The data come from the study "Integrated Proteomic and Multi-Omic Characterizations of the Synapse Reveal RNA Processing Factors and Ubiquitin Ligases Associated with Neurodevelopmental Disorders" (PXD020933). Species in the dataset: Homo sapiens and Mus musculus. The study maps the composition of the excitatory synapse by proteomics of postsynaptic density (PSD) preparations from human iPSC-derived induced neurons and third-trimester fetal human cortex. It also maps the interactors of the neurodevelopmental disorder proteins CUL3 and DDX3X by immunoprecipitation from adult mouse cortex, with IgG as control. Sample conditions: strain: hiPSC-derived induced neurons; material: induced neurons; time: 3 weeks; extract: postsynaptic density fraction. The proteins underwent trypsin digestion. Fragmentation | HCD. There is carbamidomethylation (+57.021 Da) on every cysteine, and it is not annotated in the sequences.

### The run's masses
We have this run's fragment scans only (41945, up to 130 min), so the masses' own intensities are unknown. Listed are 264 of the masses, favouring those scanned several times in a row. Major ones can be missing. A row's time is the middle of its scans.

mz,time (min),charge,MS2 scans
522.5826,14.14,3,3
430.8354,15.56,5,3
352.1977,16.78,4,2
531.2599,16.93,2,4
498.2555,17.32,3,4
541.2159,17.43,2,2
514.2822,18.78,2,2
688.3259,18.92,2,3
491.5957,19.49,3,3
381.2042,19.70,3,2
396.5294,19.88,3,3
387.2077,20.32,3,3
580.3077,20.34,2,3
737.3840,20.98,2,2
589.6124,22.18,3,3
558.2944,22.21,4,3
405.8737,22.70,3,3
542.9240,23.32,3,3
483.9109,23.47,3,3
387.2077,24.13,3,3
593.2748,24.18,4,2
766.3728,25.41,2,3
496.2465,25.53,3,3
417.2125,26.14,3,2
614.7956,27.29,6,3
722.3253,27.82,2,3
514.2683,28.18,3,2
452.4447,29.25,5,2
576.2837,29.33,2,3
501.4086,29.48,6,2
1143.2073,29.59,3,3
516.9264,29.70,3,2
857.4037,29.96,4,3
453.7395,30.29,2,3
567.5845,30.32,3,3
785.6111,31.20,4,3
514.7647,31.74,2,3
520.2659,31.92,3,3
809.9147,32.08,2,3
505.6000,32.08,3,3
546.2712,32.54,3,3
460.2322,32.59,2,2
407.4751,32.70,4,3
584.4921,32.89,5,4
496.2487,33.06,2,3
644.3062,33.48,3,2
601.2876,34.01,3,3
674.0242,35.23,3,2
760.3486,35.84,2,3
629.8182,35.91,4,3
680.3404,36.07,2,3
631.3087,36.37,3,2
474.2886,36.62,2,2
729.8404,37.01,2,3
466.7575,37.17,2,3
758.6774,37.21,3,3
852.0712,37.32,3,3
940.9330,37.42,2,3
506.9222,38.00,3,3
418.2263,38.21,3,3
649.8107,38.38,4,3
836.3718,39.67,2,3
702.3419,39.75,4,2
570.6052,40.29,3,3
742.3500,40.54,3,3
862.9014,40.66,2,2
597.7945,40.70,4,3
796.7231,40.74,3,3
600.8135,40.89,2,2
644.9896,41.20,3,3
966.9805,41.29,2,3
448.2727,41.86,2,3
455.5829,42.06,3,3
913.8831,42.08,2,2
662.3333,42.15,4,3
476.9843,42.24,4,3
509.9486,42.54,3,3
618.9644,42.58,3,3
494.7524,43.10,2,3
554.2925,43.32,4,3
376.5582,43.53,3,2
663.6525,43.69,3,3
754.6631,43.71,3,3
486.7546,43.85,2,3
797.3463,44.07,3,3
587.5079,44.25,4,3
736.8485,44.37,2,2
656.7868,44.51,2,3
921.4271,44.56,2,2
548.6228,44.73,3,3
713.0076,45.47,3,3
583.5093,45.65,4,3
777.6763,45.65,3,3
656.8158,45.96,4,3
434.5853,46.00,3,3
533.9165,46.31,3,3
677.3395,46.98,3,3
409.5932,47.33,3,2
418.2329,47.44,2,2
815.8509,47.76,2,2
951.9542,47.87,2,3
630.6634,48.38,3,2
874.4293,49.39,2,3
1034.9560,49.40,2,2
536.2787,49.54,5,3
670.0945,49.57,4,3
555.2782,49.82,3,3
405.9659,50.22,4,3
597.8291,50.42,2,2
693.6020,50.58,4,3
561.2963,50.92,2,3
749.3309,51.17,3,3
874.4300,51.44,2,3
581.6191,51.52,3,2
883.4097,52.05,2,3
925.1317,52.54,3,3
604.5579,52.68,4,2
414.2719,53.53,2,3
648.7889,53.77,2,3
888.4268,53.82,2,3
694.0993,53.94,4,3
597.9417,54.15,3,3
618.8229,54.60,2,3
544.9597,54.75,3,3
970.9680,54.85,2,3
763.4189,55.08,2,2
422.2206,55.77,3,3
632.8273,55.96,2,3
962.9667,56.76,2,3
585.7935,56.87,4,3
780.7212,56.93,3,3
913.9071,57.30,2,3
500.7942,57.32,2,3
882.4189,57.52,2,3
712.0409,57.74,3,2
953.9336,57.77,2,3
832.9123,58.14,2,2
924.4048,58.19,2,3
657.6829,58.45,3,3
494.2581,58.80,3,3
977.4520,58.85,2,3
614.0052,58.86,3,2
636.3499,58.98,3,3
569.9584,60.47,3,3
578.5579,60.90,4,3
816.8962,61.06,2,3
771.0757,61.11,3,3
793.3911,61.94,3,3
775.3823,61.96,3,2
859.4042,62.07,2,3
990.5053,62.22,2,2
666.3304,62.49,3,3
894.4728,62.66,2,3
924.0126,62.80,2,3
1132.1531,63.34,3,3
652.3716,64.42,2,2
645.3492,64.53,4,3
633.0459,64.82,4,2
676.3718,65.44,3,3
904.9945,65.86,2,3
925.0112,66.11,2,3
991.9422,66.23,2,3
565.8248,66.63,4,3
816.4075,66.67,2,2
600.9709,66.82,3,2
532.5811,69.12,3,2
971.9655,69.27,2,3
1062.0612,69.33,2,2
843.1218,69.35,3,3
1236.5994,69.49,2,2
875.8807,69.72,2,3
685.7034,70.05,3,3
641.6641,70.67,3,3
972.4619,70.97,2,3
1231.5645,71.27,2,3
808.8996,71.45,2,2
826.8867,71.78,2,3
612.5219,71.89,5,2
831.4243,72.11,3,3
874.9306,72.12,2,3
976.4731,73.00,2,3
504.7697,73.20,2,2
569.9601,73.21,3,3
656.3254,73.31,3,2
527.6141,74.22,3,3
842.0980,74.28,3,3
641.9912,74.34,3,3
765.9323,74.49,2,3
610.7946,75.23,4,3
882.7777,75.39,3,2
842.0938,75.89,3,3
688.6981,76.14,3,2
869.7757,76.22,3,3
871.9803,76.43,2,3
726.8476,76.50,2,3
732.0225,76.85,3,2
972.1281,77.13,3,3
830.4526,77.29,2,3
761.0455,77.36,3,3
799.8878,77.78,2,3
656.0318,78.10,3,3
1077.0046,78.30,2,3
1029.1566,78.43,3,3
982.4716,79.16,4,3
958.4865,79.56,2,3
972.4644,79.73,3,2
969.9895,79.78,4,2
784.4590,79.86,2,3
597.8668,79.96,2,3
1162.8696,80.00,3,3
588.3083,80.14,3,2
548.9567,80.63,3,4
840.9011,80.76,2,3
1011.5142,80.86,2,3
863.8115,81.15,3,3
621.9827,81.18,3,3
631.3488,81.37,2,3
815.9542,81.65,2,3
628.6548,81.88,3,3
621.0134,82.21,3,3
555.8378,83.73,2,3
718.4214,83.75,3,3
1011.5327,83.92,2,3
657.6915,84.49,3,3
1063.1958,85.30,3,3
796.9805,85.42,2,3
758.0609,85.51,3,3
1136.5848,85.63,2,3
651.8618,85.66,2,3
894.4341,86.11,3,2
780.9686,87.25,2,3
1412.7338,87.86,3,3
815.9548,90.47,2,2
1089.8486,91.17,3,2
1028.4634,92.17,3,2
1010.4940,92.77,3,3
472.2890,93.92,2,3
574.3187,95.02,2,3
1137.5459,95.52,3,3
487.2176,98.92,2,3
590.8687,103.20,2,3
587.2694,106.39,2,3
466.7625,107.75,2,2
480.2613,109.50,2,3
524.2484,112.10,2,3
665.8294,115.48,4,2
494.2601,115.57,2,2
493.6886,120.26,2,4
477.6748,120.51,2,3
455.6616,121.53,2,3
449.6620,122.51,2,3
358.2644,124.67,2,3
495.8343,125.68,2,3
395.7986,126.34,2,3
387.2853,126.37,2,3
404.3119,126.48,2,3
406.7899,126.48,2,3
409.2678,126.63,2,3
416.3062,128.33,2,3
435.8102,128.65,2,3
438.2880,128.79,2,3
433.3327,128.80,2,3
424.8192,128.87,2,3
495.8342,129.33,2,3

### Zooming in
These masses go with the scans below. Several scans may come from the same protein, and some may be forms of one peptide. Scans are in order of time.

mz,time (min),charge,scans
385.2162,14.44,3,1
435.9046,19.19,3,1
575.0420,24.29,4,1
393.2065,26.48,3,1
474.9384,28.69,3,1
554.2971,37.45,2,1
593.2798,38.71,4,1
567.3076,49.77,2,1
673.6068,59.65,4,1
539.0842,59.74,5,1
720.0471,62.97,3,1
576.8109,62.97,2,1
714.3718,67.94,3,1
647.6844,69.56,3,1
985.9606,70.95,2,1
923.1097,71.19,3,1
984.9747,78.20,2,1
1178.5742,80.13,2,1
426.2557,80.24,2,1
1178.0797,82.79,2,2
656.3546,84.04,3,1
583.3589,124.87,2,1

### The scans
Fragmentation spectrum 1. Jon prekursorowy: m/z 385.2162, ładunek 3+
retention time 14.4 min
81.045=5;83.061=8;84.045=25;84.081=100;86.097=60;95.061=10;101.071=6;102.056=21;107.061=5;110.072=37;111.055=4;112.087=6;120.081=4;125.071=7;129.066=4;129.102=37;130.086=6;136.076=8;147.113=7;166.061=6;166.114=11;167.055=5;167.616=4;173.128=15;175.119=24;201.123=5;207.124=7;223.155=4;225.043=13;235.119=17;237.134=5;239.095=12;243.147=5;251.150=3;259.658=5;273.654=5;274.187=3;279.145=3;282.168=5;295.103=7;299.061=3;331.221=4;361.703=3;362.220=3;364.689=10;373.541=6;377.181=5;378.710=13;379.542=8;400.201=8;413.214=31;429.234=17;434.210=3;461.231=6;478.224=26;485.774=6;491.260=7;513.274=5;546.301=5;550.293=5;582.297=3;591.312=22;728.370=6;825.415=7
Ion assignments:
- 84.081: imm K-NH3
- 86.097: imm L/I
- 110.072: imm H
- 112.087: imm R-NH3
- 175.119: y1
- 273.654: b5-NH3²⁺
- 282.168: b5²⁺
- 364.689: y6²⁺
- 377.181: y3
- 379.542: precursor-NH3³⁺
- 413.214: y7²⁺
- 478.224: y4
- 513.274: y9²⁺
- 546.301: b5-NH3
- 591.312: y5
- 728.370: y6
- 825.415: y7
Candidates, best first:
- KSIPHITSDR | 99%
Source protein: Dihydropyrimidinase-related protein 1 (CRMP1, Q14194)

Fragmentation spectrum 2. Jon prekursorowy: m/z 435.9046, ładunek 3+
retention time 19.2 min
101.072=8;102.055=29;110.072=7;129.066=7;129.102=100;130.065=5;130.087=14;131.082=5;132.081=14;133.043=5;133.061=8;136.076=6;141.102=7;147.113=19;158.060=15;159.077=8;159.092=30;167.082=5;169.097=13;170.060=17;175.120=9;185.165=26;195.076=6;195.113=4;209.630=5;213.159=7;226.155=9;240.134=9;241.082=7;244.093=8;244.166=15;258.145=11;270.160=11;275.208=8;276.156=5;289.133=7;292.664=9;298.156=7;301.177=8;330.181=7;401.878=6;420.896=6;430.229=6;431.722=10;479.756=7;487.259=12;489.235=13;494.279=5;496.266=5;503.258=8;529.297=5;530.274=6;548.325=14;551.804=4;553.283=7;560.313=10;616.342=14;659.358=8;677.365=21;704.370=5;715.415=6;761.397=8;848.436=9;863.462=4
Ion assignments:
- 101.072: imm Q
- 102.055: imm E
- 129.102: y1-H2O
- 130.087: y1-NH3
- 133.043: imm C(cam)
- 147.113: y1
- 159.092: imm W
- 275.208: y2
- 298.156: b2-NH3
- 330.181: y5-H2O²⁺
- 430.229: precursor-NH3³⁺
- 487.259: y8-H2O²⁺
- 496.266: y8²⁺
- 530.274: b4
- 548.325: y4
- 551.804: y9-NH3²⁺
- 560.313: y9²⁺
- 659.358: y5-H2O
- 677.365: y5
- 863.462: y7
Candidates, best first:
- WKQSVELCKK | 99%
Source protein: Clathrin heavy chain 1 (CLTC, Q00610)

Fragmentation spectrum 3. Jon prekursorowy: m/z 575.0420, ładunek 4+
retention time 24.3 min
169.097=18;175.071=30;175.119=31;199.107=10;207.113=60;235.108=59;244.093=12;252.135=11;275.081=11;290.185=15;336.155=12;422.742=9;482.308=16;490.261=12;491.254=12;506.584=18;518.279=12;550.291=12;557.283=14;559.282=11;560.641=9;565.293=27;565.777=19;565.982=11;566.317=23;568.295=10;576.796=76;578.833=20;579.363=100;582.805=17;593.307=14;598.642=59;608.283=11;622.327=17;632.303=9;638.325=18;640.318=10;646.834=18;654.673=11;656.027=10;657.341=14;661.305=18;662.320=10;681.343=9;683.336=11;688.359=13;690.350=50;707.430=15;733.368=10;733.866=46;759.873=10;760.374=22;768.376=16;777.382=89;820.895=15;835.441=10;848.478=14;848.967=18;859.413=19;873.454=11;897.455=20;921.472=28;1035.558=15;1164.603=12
Ion assignments:
- 175.119: y1
- 207.113: a2
- 235.108: b2
- 290.185: y5²⁺
- 336.155: b3
- 422.742: y7²⁺
- 482.308: y4
- 491.254: y18⁴⁺
- 578.833: y10²⁺
- 579.363: y5
- 598.642: y16³⁺
- 622.327: y17³⁺
- 654.673: y18³⁺
- 688.359: y19³⁺
- 707.430: y6
- 848.478: y16-H3PO4²⁺
- 897.455: y16²⁺
Candidates, best first:
- YATPAPSAKSS(+79.97)PSKHQPPPIR | 55%
- YATPAPSAKS(+79.97)SPSKHQPPPIR | 20%
- YATPAPS(+79.97)AKSSPSKHQPPPIR | 15%
Source protein: Dihydropyrimidinase-related protein 1 (CRMP1, Q14194)

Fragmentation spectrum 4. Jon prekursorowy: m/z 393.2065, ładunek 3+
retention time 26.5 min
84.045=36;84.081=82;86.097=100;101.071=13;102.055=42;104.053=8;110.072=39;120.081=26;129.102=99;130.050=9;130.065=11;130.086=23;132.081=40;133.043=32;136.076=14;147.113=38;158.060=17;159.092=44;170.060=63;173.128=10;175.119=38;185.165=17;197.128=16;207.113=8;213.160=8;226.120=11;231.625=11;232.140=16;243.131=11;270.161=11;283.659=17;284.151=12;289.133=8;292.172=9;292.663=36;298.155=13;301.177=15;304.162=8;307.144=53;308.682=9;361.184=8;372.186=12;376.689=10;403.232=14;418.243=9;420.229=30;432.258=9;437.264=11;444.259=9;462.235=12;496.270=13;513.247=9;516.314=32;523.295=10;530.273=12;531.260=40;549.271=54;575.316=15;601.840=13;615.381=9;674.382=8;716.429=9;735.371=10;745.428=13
Relative to scan 2, the neutral mass is about 128.09 Da lighter. Shared peaks include scan 2's b4 and y1. Shifted by that mass, divided by the ion's charge: that scan's y4 to 420.229 (y3 here), y5 to 549.271 (y4 here), y7 to 735.371 (y6 here), y9²⁺ to 496.270 (y8²⁺ here).
Ion assignments:
- 84.045: imm E-H2O
- 84.081: imm K-NH3
- 86.097: imm L/I
- 101.071: imm Q
- 102.055: imm E
- 129.102: y1-H2O
- 130.086: y1-NH3
- 133.043: imm C(cam)
- 147.113: y1
- 159.092: imm W
- 289.133: y2-H2O
- 298.155: b2-NH3
- 307.144: y2
- 420.229: y3
- 496.270: y8²⁺
- 513.247: b4-NH3
- 530.273: b4
- 531.260: y4-H2O
- 549.271: y4
- 735.371: y6
Candidates, best first:
- WKQSVELCK | 99%
Source protein: Clathrin heavy chain 1 (CLTC, Q00610)

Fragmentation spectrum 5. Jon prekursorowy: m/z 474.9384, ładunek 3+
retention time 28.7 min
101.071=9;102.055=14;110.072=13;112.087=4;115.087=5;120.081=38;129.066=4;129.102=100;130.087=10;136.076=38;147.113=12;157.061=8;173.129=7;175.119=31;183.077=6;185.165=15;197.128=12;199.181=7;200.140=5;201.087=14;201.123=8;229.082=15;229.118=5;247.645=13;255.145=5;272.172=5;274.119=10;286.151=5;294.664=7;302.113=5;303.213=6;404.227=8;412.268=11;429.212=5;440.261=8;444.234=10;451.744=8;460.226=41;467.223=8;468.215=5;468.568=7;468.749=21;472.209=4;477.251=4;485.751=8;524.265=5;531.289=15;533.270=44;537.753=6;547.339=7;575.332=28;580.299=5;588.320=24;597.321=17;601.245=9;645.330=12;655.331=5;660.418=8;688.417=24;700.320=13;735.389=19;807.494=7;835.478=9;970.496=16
Ion assignments:
- 112.087: imm R-NH3
- 120.081: imm F
- 136.076: imm Y
- 175.119: y1
- 286.151: y5-NH3²⁺
- 294.664: y5²⁺
- 412.268: b4
- 460.226: y4
- 533.270: y9-NH3²⁺
- 547.339: a5
- 575.332: b5
- 588.320: y5
- 660.418: a6
- 688.417: b6
- 735.389: y6
- 835.478: b7
Candidates, best first:
- RIAAYLFKGNNR | 99%
Source protein: Clathrin heavy chain 1 (CLTC, Q00610)

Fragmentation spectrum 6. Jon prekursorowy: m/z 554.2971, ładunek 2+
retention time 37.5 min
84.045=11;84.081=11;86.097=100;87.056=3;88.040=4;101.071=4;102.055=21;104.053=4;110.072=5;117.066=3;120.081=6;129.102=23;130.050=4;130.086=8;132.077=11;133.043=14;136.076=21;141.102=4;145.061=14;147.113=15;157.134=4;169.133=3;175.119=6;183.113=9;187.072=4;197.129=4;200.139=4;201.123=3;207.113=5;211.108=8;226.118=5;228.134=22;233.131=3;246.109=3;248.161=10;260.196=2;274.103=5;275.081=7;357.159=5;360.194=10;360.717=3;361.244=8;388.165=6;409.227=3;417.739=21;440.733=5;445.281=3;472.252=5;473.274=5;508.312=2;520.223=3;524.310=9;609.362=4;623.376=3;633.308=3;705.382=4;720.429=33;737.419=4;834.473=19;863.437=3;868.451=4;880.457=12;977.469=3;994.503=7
Ion assignments:
- 84.081: imm K-NH3
- 86.097: imm L/I
- 87.056: imm N
- 129.102: y1-H2O
- 130.086: y1-NH3
- 133.043: imm C(cam)
- 136.076: imm Y
- 147.113: y1
- 169.133: int. PV-CO
- 197.129: int. PV
- 200.139: a2
- 211.108: b2-NH3
- 228.134: b2
- 248.161: y2
- 275.081: int. NC
- 357.159: int. CPV
- 360.194: int. PVY
- 360.717: y6²⁺
- 361.244: y3
- 388.165: b3
- 440.733: y7²⁺
- 473.274: int. PVYI
- 520.223: int. CPVY
- 524.310: y4
- 623.376: y5
- 720.429: y6
- 863.437: y7-NH3
- 880.457: y7
- 977.469: y8-NH3
- 994.503: y8
Candidates, best first:
- INCPVYITK | 99%
Source protein: Dihydropyrimidinase-related protein 1 (CRMP1, Q14194)

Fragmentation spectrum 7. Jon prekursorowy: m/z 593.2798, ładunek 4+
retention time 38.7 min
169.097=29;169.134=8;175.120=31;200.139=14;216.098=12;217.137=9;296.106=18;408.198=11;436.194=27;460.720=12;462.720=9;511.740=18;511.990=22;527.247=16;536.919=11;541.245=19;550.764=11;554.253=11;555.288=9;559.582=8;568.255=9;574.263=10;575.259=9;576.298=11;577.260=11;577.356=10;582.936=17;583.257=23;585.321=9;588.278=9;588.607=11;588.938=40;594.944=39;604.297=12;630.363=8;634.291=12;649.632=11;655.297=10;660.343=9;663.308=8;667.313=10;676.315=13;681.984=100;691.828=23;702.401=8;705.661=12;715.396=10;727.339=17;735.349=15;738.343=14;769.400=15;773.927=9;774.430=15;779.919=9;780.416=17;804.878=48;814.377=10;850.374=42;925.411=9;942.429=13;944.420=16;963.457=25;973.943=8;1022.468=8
Ion assignments:
- 175.120: y1
- 436.194: int. PGSGH
- 536.919: y15³⁺
- 550.764: y9²⁺
- 604.297: y5
- 649.632: y19³⁺
- 681.984: y20³⁺
- 691.828: y13²⁺
- 705.661: y21³⁺
- 735.349: y6
- 804.878: y15²⁺
- 850.374: y7
- 963.457: y8
- 973.943: y19²⁺
- 1022.468: y20²⁺
Candidates, best first:
- ASPAPGSGHPEGPGAHLDMNSLDR | 99%
Source protein: Mitochondrial import receptor subunit TOM70 (TOMM70, O94826)

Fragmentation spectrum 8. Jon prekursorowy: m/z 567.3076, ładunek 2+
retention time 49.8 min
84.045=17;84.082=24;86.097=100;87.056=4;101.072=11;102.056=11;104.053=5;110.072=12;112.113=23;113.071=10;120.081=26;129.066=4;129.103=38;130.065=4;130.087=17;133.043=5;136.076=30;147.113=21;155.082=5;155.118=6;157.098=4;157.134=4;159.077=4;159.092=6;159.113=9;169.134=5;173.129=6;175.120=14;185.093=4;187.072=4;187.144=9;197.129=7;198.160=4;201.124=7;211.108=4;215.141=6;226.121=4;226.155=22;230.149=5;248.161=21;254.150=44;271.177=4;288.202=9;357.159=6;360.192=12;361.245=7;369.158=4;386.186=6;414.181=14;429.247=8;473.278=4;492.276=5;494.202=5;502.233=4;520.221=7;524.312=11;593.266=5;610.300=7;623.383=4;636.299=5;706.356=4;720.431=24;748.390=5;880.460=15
Relative to scan 6, the neutral mass is about 26.02 Da heavier. Shared peaks include that scan's y1, y2, y3, y4, y5, y6 and y7. Moved by the same mass: scan 6's b2 to 254.150, b3 to 414.181.
Ion assignments:
- 84.082: imm K-NH3
- 86.097: imm L/I
- 87.056: imm N
- 112.113: a1
- 129.103: y1-H2O
- 130.087: y1-NH3
- 133.043: imm C(cam)
- 136.076: imm Y
- 147.113: y1
- 169.134: int. PV-CO
- 187.144: int. IT-CO
- 197.129: int. PV
- 215.141: int. IT
- 226.155: a2
- 230.149: y2-H2O
- 248.161: y2
- 254.150: b2
- 357.159: int. CPV
- 360.192: int. PVY
- 361.245: y3
- 386.186: a3
- 414.181: b3
- 473.278: int. PVYI
- 520.221: int. CPVY
- 524.312: y4
- 610.300: b5
- 623.383: y5
- 720.431: y6
- 880.460: y7
Candidates, best first:
- (+26.02)-INCPVYITK | 90%
Source protein: Dihydropyrimidinase-related protein 1 (CRMP1, Q14194)

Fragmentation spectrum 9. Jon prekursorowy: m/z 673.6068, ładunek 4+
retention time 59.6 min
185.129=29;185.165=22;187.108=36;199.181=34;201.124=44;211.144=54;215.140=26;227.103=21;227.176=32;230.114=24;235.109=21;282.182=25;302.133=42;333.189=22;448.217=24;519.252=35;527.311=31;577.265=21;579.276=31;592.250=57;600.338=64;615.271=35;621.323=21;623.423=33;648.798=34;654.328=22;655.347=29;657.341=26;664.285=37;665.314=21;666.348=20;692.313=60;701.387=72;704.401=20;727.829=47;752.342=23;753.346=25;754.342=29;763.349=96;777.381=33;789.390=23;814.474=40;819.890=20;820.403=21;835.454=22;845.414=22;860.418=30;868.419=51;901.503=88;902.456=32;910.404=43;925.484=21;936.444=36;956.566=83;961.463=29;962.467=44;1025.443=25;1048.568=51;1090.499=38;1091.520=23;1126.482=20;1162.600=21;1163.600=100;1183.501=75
Ion assignments:
- 230.114: int. AAS
- 282.182: int. PIA
- 527.311: b10²⁺
- 579.276: y16³⁺
- 592.250: y10²⁺
- 615.271: y4
- 623.423: b6
- 648.798: y11²⁺
- 692.313: y12²⁺
- 727.829: y13²⁺
- 752.342: y5
- 754.342: y14-H2O²⁺
- 763.349: y14²⁺
- 819.890: y15²⁺
- 868.419: y16²⁺
- 910.404: y7
- 956.566: b9
- 961.463: y18²⁺
- 1025.443: y8
- 1126.482: y9
- 1183.501: y10
Candidates, best first:
- KKGPLVFGEPIAASLGTDGTHYW(+31.99)SK | 85%
Source protein: Dihydropyrimidinase-related protein 1 (CRMP1, Q14194)

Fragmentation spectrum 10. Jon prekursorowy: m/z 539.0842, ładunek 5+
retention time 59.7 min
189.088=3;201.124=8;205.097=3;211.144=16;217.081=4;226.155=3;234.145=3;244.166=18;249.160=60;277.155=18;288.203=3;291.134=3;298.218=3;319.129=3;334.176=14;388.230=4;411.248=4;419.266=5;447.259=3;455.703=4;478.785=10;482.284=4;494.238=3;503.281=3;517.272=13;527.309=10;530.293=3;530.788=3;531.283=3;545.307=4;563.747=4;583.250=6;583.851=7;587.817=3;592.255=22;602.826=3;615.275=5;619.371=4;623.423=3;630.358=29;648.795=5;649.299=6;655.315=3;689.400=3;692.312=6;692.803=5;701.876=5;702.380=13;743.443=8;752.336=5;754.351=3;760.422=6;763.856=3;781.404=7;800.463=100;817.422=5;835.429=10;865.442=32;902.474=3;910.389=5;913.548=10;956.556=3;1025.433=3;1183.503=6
Same neutral mass as scan 9, at another charge and at about the same time. Shared peaks include that scan's b10²⁺, y4, y5, y8, y10, y10²⁺, y11²⁺ and y12²⁺.
Ion assignments:
- 234.145: y2
- 455.703: y7²⁺
- 478.785: b9²⁺
- 527.309: b10²⁺
- 563.747: y9²⁺
- 583.250: y10-H2O²⁺
- 583.851: b11²⁺
- 592.255: y10²⁺
- 615.275: y4
- 619.371: b12²⁺
- 623.423: b6
- 648.795: y11²⁺
- 649.299: y11²⁺+i
- 689.400: b14-H2O²⁺
- 692.312: y12²⁺
- 752.336: y5
- 754.351: y14-H2O²⁺
- 956.556: b9
- 1025.433: y8
- 1183.503: y10
Candidates, best first:
- KKGPLVFGEPIAASLGTDGTHYW(+31.99)SK | 85%
Source protein: Dihydropyrimidinase-related protein 1 (CRMP1, Q14194)

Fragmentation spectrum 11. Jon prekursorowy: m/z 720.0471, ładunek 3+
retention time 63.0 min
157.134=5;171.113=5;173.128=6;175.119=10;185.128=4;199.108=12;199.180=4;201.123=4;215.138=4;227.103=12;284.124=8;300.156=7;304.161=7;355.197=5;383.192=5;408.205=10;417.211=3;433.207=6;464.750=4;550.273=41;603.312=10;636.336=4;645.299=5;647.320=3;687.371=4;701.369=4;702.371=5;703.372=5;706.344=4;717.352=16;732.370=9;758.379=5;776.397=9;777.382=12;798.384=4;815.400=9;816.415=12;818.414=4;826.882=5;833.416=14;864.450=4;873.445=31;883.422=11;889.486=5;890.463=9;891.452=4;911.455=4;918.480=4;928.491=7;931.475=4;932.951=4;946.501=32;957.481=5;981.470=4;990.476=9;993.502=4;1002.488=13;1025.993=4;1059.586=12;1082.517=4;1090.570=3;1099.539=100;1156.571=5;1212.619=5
Ion assignments:
- 171.113: b2
- 175.119: y1
- 199.108: int. PE-CO
- 215.138: int. TL
- 227.103: int. PE
- 284.124: int. PEG
- 300.156: int. GIE
- 304.161: y2
- 383.192: int. PEGV
- 408.205: b8-H2O²⁺
- 417.211: b8²⁺
- 433.207: y3
- 464.750: b9-H2O²⁺
- 550.273: y10²⁺
- 603.312: y5
- 717.352: y6
- 732.370: b7
- 815.400: b8-H2O
- 816.415: y7
- 833.416: b8
- 873.445: y8
- 928.491: b9-H2O
- 946.501: b9
- 957.481: y17-NH3²⁺
- 1002.488: y9
- 1059.586: b10
- 1082.517: y10-NH3
- 1099.539: y10
- 1212.619: y11
Candidates, best first:
- AVGKDNFTLIPEGVNGIEER | 99%
Source protein: Dihydropyrimidinase-related protein 1 (CRMP1, Q14194) (or a close relative)

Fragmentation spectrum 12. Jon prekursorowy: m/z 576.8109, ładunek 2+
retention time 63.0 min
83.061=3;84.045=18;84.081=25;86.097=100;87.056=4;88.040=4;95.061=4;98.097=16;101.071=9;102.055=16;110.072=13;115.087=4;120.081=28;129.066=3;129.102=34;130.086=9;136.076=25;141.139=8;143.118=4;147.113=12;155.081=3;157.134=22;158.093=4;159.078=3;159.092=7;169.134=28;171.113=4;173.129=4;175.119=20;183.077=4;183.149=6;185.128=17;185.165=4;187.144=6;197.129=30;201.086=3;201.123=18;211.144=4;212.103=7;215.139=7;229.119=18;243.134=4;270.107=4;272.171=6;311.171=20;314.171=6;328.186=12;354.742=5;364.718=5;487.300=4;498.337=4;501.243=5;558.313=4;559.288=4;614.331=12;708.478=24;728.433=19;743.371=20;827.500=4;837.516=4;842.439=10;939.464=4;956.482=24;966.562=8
Ion assignments:
- 84.045: imm E-H2O
- 86.097: imm L/I
- 87.056: imm N
- 98.097: a1
- 102.055: imm E
- 136.076: imm Y
- 158.093: y1-NH3
- 169.134: a2
- 175.119: y1
- 197.129: b2
- 201.123: int. VE-CO
- 215.139: int. EL-CO
- 229.119: int. VE
- 243.134: int. EL
- 311.171: b3
- 501.243: y3
- 614.331: y4
- 743.371: y5
- 842.439: y6
- 939.464: y7-NH3
- 956.482: y7
Candidates, best first:
- (+26.02)-VANVELYYR | 85%
Source protein: Clathrin heavy chain 1 (CLTC, Q00610)

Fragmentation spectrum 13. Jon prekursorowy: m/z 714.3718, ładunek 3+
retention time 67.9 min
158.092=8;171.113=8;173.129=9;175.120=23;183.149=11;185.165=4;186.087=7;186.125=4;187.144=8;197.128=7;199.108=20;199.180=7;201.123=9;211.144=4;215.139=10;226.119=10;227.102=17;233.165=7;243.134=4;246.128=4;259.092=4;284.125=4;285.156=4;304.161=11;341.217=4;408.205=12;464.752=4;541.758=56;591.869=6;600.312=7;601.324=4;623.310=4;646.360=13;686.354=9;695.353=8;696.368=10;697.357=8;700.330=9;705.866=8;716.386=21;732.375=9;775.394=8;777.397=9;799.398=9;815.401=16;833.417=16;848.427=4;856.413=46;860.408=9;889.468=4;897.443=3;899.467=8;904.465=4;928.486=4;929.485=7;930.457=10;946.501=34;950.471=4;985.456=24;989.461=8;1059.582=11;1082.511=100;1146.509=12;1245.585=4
Against scan 11, the neutral mass is about 17.03 Da lighter. Recurring here: that scan's b2, b7, b8, b9, b10, y1 and y2. Moved by the same mass: scan 11's y6 to 700.330, y7 to 799.398, y8 to 856.413, y9 to 985.456, y10 to 1082.511.
Ion assignments:
- 158.092: y1-NH3
- 171.113: b2
- 175.120: y1
- 183.149: int. IP-CO
- 186.125: int. GK
- 187.144: int. TL-CO
- 197.128: int. TL-H2O
- 199.108: int. PE-CO
- 211.144: int. IP
- 215.139: int. TL
- 227.102: int. PE
- 243.134: int. IE
- 259.092: int. EE
- 284.125: int. PEG
- 304.161: y2
- 408.205: b8-H2O²⁺
- 464.752: b9-H2O²⁺
- 541.758: y10²⁺
- 696.368: y13-H2O²⁺
- 700.330: y6
- 732.375: b7
- 799.398: y7
- 815.401: b8-H2O
- 833.417: b8
- 856.413: y8
- 928.486: b9-H2O
- 929.485: b9-NH3
- 946.501: b9
- 985.456: y9
- 1059.582: b10
- 1082.511: y10
Candidates, best first:
- AVGKDNFTLIPEGVN(-17.03)GIEER | 70%
Source protein: Dihydropyrimidinase-related protein 1 (CRMP1, Q14194) (or a close relative), if the peptide is right

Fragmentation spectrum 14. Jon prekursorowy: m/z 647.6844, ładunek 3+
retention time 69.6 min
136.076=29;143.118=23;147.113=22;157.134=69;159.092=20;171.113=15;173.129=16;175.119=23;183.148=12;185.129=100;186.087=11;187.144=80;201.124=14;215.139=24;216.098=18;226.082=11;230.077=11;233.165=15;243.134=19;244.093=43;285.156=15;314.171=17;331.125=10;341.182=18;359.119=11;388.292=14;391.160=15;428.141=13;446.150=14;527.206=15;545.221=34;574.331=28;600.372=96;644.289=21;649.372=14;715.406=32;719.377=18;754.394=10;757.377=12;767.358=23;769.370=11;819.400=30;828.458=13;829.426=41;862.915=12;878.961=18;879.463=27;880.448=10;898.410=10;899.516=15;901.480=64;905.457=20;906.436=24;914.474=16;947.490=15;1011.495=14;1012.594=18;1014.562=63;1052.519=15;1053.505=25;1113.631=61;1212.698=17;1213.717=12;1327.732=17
Ion assignments:
- 143.118: int. AV-CO
- 147.113: y1
- 157.134: a2
- 159.092: imm W
- 171.113: int. AV
- 185.129: b2
- 314.171: int. DVV
- 331.125: int. GSDA
- 341.182: int. PDK
- 388.292: y3
- 600.372: y5
- 829.426: y15²⁺
- 878.961: y16²⁺
- 879.463: y16²⁺+i
- 901.480: y7
- 914.474: y17²⁺
- 1014.562: y8
- 1113.631: y9
- 1212.698: y10
- 1327.732: y11
Candidates, best first:
- IAVGSDADVVIWDPDKLK | 99%
Source protein: Dihydropyrimidinase-related protein 1 (CRMP1, Q14194)

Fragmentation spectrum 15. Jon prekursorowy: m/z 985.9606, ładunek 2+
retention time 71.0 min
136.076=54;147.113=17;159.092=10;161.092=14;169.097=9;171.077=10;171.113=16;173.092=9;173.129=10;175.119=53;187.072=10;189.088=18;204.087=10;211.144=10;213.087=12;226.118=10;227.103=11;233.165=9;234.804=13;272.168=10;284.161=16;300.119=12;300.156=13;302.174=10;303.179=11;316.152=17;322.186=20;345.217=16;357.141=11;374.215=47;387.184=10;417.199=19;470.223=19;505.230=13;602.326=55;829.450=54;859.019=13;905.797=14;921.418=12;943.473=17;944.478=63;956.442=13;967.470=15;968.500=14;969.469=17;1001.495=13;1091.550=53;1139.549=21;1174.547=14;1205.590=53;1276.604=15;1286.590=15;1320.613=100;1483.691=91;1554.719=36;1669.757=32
Ion assignments:
- 136.076: imm Y
- 161.092: a2
- 171.077: b2-H2O
- 175.119: y1
- 187.072: int. DA
- 189.088: b2
- 284.161: b3-H2O
- 300.156: int. IDA
- 302.174: b3
- 303.179: y2
- 316.152: int. SID
- 374.215: y3
- 417.199: b4
- 470.223: b5-H2O
- 602.326: y5
- 829.450: y7
- 944.478: y8
- 1091.550: y9
- 1205.590: y10
- 1320.613: y11
- 1483.691: y12
- 1554.719: y13
- 1669.757: y14
Candidates, best first:
- TSIDAYDNFDNIS(+27.99)LAQR | 90%
Source protein: Clathrin heavy chain 1 (CLTC, Q00610)

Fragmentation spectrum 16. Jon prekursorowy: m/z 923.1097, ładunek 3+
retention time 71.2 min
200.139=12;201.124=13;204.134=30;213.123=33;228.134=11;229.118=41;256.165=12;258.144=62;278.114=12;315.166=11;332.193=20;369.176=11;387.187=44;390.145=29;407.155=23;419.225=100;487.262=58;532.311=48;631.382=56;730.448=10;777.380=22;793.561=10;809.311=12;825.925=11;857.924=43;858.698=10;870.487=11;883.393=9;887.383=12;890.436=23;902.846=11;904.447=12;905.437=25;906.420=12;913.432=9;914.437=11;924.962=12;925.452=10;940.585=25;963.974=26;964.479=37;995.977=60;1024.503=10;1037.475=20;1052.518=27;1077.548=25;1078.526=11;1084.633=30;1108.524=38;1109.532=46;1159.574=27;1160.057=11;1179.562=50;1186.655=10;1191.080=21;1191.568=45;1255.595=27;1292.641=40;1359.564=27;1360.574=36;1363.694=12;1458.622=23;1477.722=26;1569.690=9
Ion assignments:
- 200.139: int. NI-CO
- 201.124: int. IS
- 204.134: y2
- 228.134: int. NI
- 229.118: int. VE
- 258.144: b3
- 278.114: int. YN
- 315.166: y3-NH3
- 332.193: y3
- 369.176: b4-H2O
- 387.187: b4
- 407.155: int. EYN
- 419.225: y4
- 532.311: y5
- 631.382: y6
- 730.448: y7
- 777.380: b7
- 825.925: y16-CH4SO²⁺
- 857.924: y16²⁺
- 913.432: y17-H2O²⁺
- 940.585: y9
- 963.974: y18-CH4SO²⁺
- 964.479: y18-CH4SO²⁺+i
- 995.977: y18²⁺
- 1052.518: y19²⁺
- 1084.633: y11
- 1109.532: y20²⁺
- 1191.080: y21²⁺
- 1255.595: y22²⁺
Candidates, best first:
- SAVEYNIFEGM(+15.99)ECHGSPLVVISQGK | 99%
Source protein: Dihydropyrimidinase-related protein 1 (CRMP1, Q14194)

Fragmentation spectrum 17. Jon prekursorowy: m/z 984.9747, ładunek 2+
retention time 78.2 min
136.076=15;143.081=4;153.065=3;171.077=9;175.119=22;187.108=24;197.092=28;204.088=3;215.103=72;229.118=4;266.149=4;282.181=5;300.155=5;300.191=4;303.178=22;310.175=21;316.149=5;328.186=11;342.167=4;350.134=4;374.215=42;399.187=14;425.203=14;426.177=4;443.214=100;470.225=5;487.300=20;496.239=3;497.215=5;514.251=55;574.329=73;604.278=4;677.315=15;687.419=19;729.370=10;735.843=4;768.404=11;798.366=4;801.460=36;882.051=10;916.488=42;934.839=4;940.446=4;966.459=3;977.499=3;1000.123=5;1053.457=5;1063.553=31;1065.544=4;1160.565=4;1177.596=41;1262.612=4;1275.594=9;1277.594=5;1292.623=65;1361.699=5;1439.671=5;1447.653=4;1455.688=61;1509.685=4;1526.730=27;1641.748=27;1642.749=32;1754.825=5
Relative to scan 15, this peptide measures about 1.97 Da lighter. Shared peaks include scan 15's y1, y2 and y3.
Ion assignments:
- 136.076: imm Y
- 175.119: y1
- 187.108: a2
- 197.092: b2-H2O
- 215.103: b2
- 229.118: int. ID
- 300.155: int. IDA
- 300.191: a3
- 303.178: y2
- 310.175: b3-H2O
- 316.149: int. SID
- 328.186: b3
- 350.134: int. DAY
- 374.215: y3
- 425.203: b4-H2O
- 443.214: b4
- 487.300: y4
- 496.239: b5-H2O
- 514.251: b5
- 574.329: y5
- 677.315: b6
- 687.419: y6
- 801.460: y7
- 916.488: y8
- 1053.457: b9
- 1063.553: y9
- 1160.565: y10-NH3
- 1177.596: y10
- 1275.594: y11-NH3
- 1292.623: y11
- 1455.688: y12
- 1509.685: y13-NH3
- 1526.730: y13
- 1641.748: y14
- 1642.749: y14+i
- 1754.825: y15
Candidates, best first:
- (+26.02)-TSIDAYDNFDNISLAQR | 75%
Source protein: Clathrin heavy chain 1 (CLTC, Q00610), if the peptide is right

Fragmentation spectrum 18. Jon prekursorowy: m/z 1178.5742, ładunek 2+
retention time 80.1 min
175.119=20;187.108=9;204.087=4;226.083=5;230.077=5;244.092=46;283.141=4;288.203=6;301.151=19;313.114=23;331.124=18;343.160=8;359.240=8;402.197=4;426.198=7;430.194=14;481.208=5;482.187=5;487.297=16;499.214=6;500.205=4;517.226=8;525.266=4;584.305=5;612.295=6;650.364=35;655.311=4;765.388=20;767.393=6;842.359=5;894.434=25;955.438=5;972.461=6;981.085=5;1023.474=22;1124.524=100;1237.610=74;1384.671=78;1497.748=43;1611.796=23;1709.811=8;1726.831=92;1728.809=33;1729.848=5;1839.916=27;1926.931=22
Ion assignments:
- 175.119: y1
- 187.108: b2
- 226.083: int. NE-H2O
- 230.077: int. N(+0.98)N
- 244.092: int. NE
- 283.141: b3-H2O
- 288.203: y2
- 301.151: b3
- 313.114: int. NES-H2O
- 331.124: int. NES
- 343.160: int. VNE
- 359.240: y3
- 402.197: a4
- 430.194: b4
- 487.297: y4
- 499.214: b5-H2O
- 517.226: b5
- 612.295: b6-H2O
- 650.364: y5
- 765.388: y6
- 842.359: b8-NH3
- 894.434: y7
- 955.438: b9-NH3
- 972.461: b9
- 1023.474: y8
- 1124.524: y9
- 1237.610: y10
- 1384.671: y11
- 1497.748: y12
- 1611.796: y13
- 1709.811: y14-NH3
- 1726.831: y14
- 1839.916: y15
- 1926.931: y16
Candidates, best first:
- SVNESLN(+0.98)NLFITEEDYQALR | 98%
Source protein: Clathrin heavy chain 1 (CLTC, Q00610)

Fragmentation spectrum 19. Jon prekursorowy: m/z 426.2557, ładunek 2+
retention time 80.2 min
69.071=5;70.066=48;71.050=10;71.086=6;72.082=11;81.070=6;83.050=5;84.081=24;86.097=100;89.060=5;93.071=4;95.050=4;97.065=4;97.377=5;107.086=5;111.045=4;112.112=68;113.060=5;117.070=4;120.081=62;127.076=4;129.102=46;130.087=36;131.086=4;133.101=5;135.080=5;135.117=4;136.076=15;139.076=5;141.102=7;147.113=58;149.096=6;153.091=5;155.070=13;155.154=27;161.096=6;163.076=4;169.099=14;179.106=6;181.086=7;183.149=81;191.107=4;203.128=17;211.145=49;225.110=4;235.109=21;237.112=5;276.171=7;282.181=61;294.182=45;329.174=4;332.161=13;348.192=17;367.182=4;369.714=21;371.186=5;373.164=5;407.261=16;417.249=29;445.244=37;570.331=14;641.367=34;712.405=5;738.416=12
Ion assignments:
- 84.081: imm K-NH3
- 86.097: imm L/I
- 112.112: a1
- 120.081: imm F
- 129.102: y1-H2O
- 130.087: y1-NH3
- 136.076: imm Y
- 147.113: y1
- 183.149: a2
- 211.145: b2
- 235.109: int. AY
- 276.171: y2-H2O
- 282.181: b3
- 294.182: y2
- 348.192: y6-NH3²⁺
- 407.261: y3
- 417.249: precursor-H2O²⁺
- 445.244: b4
- 570.331: y4
- 641.367: y5
- 712.405: y6
Candidates, best first:
- (+26.02)-IAAYLFK | 90%
Source protein: Clathrin heavy chain 1 (CLTC, Q00610)

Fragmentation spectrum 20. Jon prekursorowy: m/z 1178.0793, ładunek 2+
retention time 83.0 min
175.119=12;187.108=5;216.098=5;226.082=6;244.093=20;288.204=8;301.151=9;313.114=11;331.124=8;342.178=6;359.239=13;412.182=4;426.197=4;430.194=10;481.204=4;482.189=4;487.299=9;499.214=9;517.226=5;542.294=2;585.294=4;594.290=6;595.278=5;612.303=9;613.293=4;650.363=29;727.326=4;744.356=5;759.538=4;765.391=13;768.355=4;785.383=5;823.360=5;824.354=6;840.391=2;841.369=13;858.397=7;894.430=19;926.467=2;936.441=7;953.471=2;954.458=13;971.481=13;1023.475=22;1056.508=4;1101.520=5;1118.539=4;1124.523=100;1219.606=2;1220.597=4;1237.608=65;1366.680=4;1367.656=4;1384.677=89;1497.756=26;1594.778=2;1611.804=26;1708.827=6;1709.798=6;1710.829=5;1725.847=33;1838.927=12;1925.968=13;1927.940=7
Compared with scan 18, this peptide measures about 0.99 Da lighter. Recurring here: that scan's y6, y7, y8, y9, y10, y11, y12 and y13. Shifted by that mass: scan 18's b9 to 971.481, y14 to 1725.847, y15 to 1838.927, y16 to 1925.968.
Ion assignments:
- 175.119: y1
- 187.108: b2
- 216.098: int. NE-CO
- 226.082: int. NE-H2O
- 244.093: int. NE
- 288.204: y2
- 301.151: b3
- 313.114: int. NES-H2O
- 331.124: int. NES
- 342.178: int. LNN
- 359.239: y3
- 412.182: b4-H2O
- 430.194: b4
- 487.299: y4
- 499.214: b5-H2O
- 517.226: b5
- 612.303: b6-H2O
- 650.363: y5
- 727.326: b7-NH3
- 744.356: b7
- 765.391: y6
- 840.391: b8-H2O
- 841.369: b8-NH3
- 858.397: b8
- 894.430: y7
- 953.471: b9-H2O
- 954.458: b9-NH3
- 971.481: b9
- 1023.475: y8
- 1101.520: b10-NH3
- 1118.539: b10
- 1124.523: y9
- 1219.606: y10-H2O
- 1237.608: y10
- 1367.656: y11-NH3
- 1384.677: y11
- 1497.756: y12
- 1594.778: y13-NH3
- 1611.804: y13
- 1708.827: y14-NH3
- 1725.847: y14
- 1838.927: y15
- 1925.968: y16
Candidates, best first:
- SVNESLNNLFITEEDYQALR | 99%
Source protein: Clathrin heavy chain 1 (CLTC, Q00610)

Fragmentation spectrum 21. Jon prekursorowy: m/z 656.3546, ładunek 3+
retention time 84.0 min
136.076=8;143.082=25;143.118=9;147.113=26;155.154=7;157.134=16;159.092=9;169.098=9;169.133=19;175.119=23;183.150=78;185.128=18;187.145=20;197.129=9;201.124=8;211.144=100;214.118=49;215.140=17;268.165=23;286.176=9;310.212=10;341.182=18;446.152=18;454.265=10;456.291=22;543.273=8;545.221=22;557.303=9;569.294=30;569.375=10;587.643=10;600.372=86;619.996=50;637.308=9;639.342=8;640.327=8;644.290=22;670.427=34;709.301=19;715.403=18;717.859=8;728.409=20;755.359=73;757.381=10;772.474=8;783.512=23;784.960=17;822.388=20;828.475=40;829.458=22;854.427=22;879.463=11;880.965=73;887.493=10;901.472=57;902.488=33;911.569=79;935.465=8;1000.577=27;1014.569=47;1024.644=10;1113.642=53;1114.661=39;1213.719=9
Compared with scan 14, the neutral mass is about 26.01 Da heavier. Recurring here: scan 14's y1, y5, y7, y8 and y9. Moved by the same mass: scan 14's b2 to 211.144.
Ion assignments:
- 147.113: y1
- 159.092: imm W
- 183.150: a2
- 211.144: b2
- 310.212: b3
- 341.182: int. PDK
- 454.265: b5
- 569.294: b6
- 600.372: y5
- 640.327: b7
- 715.403: y6
- 755.359: b8
- 854.427: b9
- 901.472: y7
- 1014.569: y8
- 1113.642: y9
Candidates, best first:
- (+26.02)-IAVGSDADVVIWDPDKLK | 85%
Source protein: Dihydropyrimidinase-related protein 1 (CRMP1, Q14194)

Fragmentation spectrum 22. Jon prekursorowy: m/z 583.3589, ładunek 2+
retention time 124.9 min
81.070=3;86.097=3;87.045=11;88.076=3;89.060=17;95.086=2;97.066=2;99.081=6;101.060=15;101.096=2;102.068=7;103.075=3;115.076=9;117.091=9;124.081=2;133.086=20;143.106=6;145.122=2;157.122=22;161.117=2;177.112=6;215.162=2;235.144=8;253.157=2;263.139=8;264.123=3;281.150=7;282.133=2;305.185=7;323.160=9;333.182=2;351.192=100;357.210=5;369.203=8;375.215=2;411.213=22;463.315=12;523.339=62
Ion assignments: none made
Candidates, best first: not identified

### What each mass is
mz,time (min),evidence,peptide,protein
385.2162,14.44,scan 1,KSIPHITSDR,CRMP1
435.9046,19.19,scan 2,WKQSVELCKK,CLTC
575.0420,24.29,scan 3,YATPAPSAKSS(+79.97)PSKHQPPPIR (site uncertain),CRMP1
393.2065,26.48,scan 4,WKQSVELCK,CLTC
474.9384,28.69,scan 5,RIAAYLFKGNNR,CLTC
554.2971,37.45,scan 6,INCPVYITK,CRMP1
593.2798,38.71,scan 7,ASPAPGSGHPEGPGAHLDMNSLDR,TOMM70
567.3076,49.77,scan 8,(+26.02)-INCPVYITK,CRMP1
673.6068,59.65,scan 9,KKGPLVFGEPIAASLGTDGTHYW(+31.99)SK,CRMP1
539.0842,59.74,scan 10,KKGPLVFGEPIAASLGTDGTHYW(+31.99)SK,CRMP1
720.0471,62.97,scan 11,AVGKDNFTLIPEGVNGIEER,CRMP1 (or a close relative)
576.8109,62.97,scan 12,(+26.02)-VANVELYYR,CLTC
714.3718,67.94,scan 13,AVGKDNFTLIPEGVN(-17.03)GIEER (uncertain),"CRMP1 (or a close relative), if the peptide is right"
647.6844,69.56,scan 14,IAVGSDADVVIWDPDKLK,CRMP1
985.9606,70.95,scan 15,TSIDAYDNFDNIS(+27.99)LAQR,CLTC
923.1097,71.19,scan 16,SAVEYNIFEGM(+15.99)ECHGSPLVVISQGK,CRMP1
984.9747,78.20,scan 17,(+26.02)-TSIDAYDNFDNISLAQR (uncertain),"CLTC, if the peptide is right"
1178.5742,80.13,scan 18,SVNESLN(+0.98)NLFITEEDYQALR,CLTC
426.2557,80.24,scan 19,(+26.02)-IAAYLFK,CLTC
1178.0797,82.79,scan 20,SVNESLNNLFITEEDYQALR,CLTC
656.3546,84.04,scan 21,(+26.02)-IAVGSDADVVIWDPDKLK,CRMP1
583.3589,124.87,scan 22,not assigned,-

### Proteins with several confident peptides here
- Scans 1, 3, 6, 8, 9, 10, 11, 14, 16 and 21: 7 peptides of Dihydropyrimidinase-related protein 1 (CRMP1, Q14194). These scans cover residues 7-16, 246-254, 269-293, 342-361, 401-418, 427-451 and 512-532 of its 572 residues. 1 of the peptides could also come from a close relative. Scan 13 may belong here too.
- Scans 2, 4, 5, 12, 15, 18, 19 and 20: 7 peptides of Clathrin heavy chain 1 (CLTC, Q00610). These scans cover residues 1398-1406, 1462-1498 and 1509-1530 of its 1675 residues. Scan 17 may belong here too.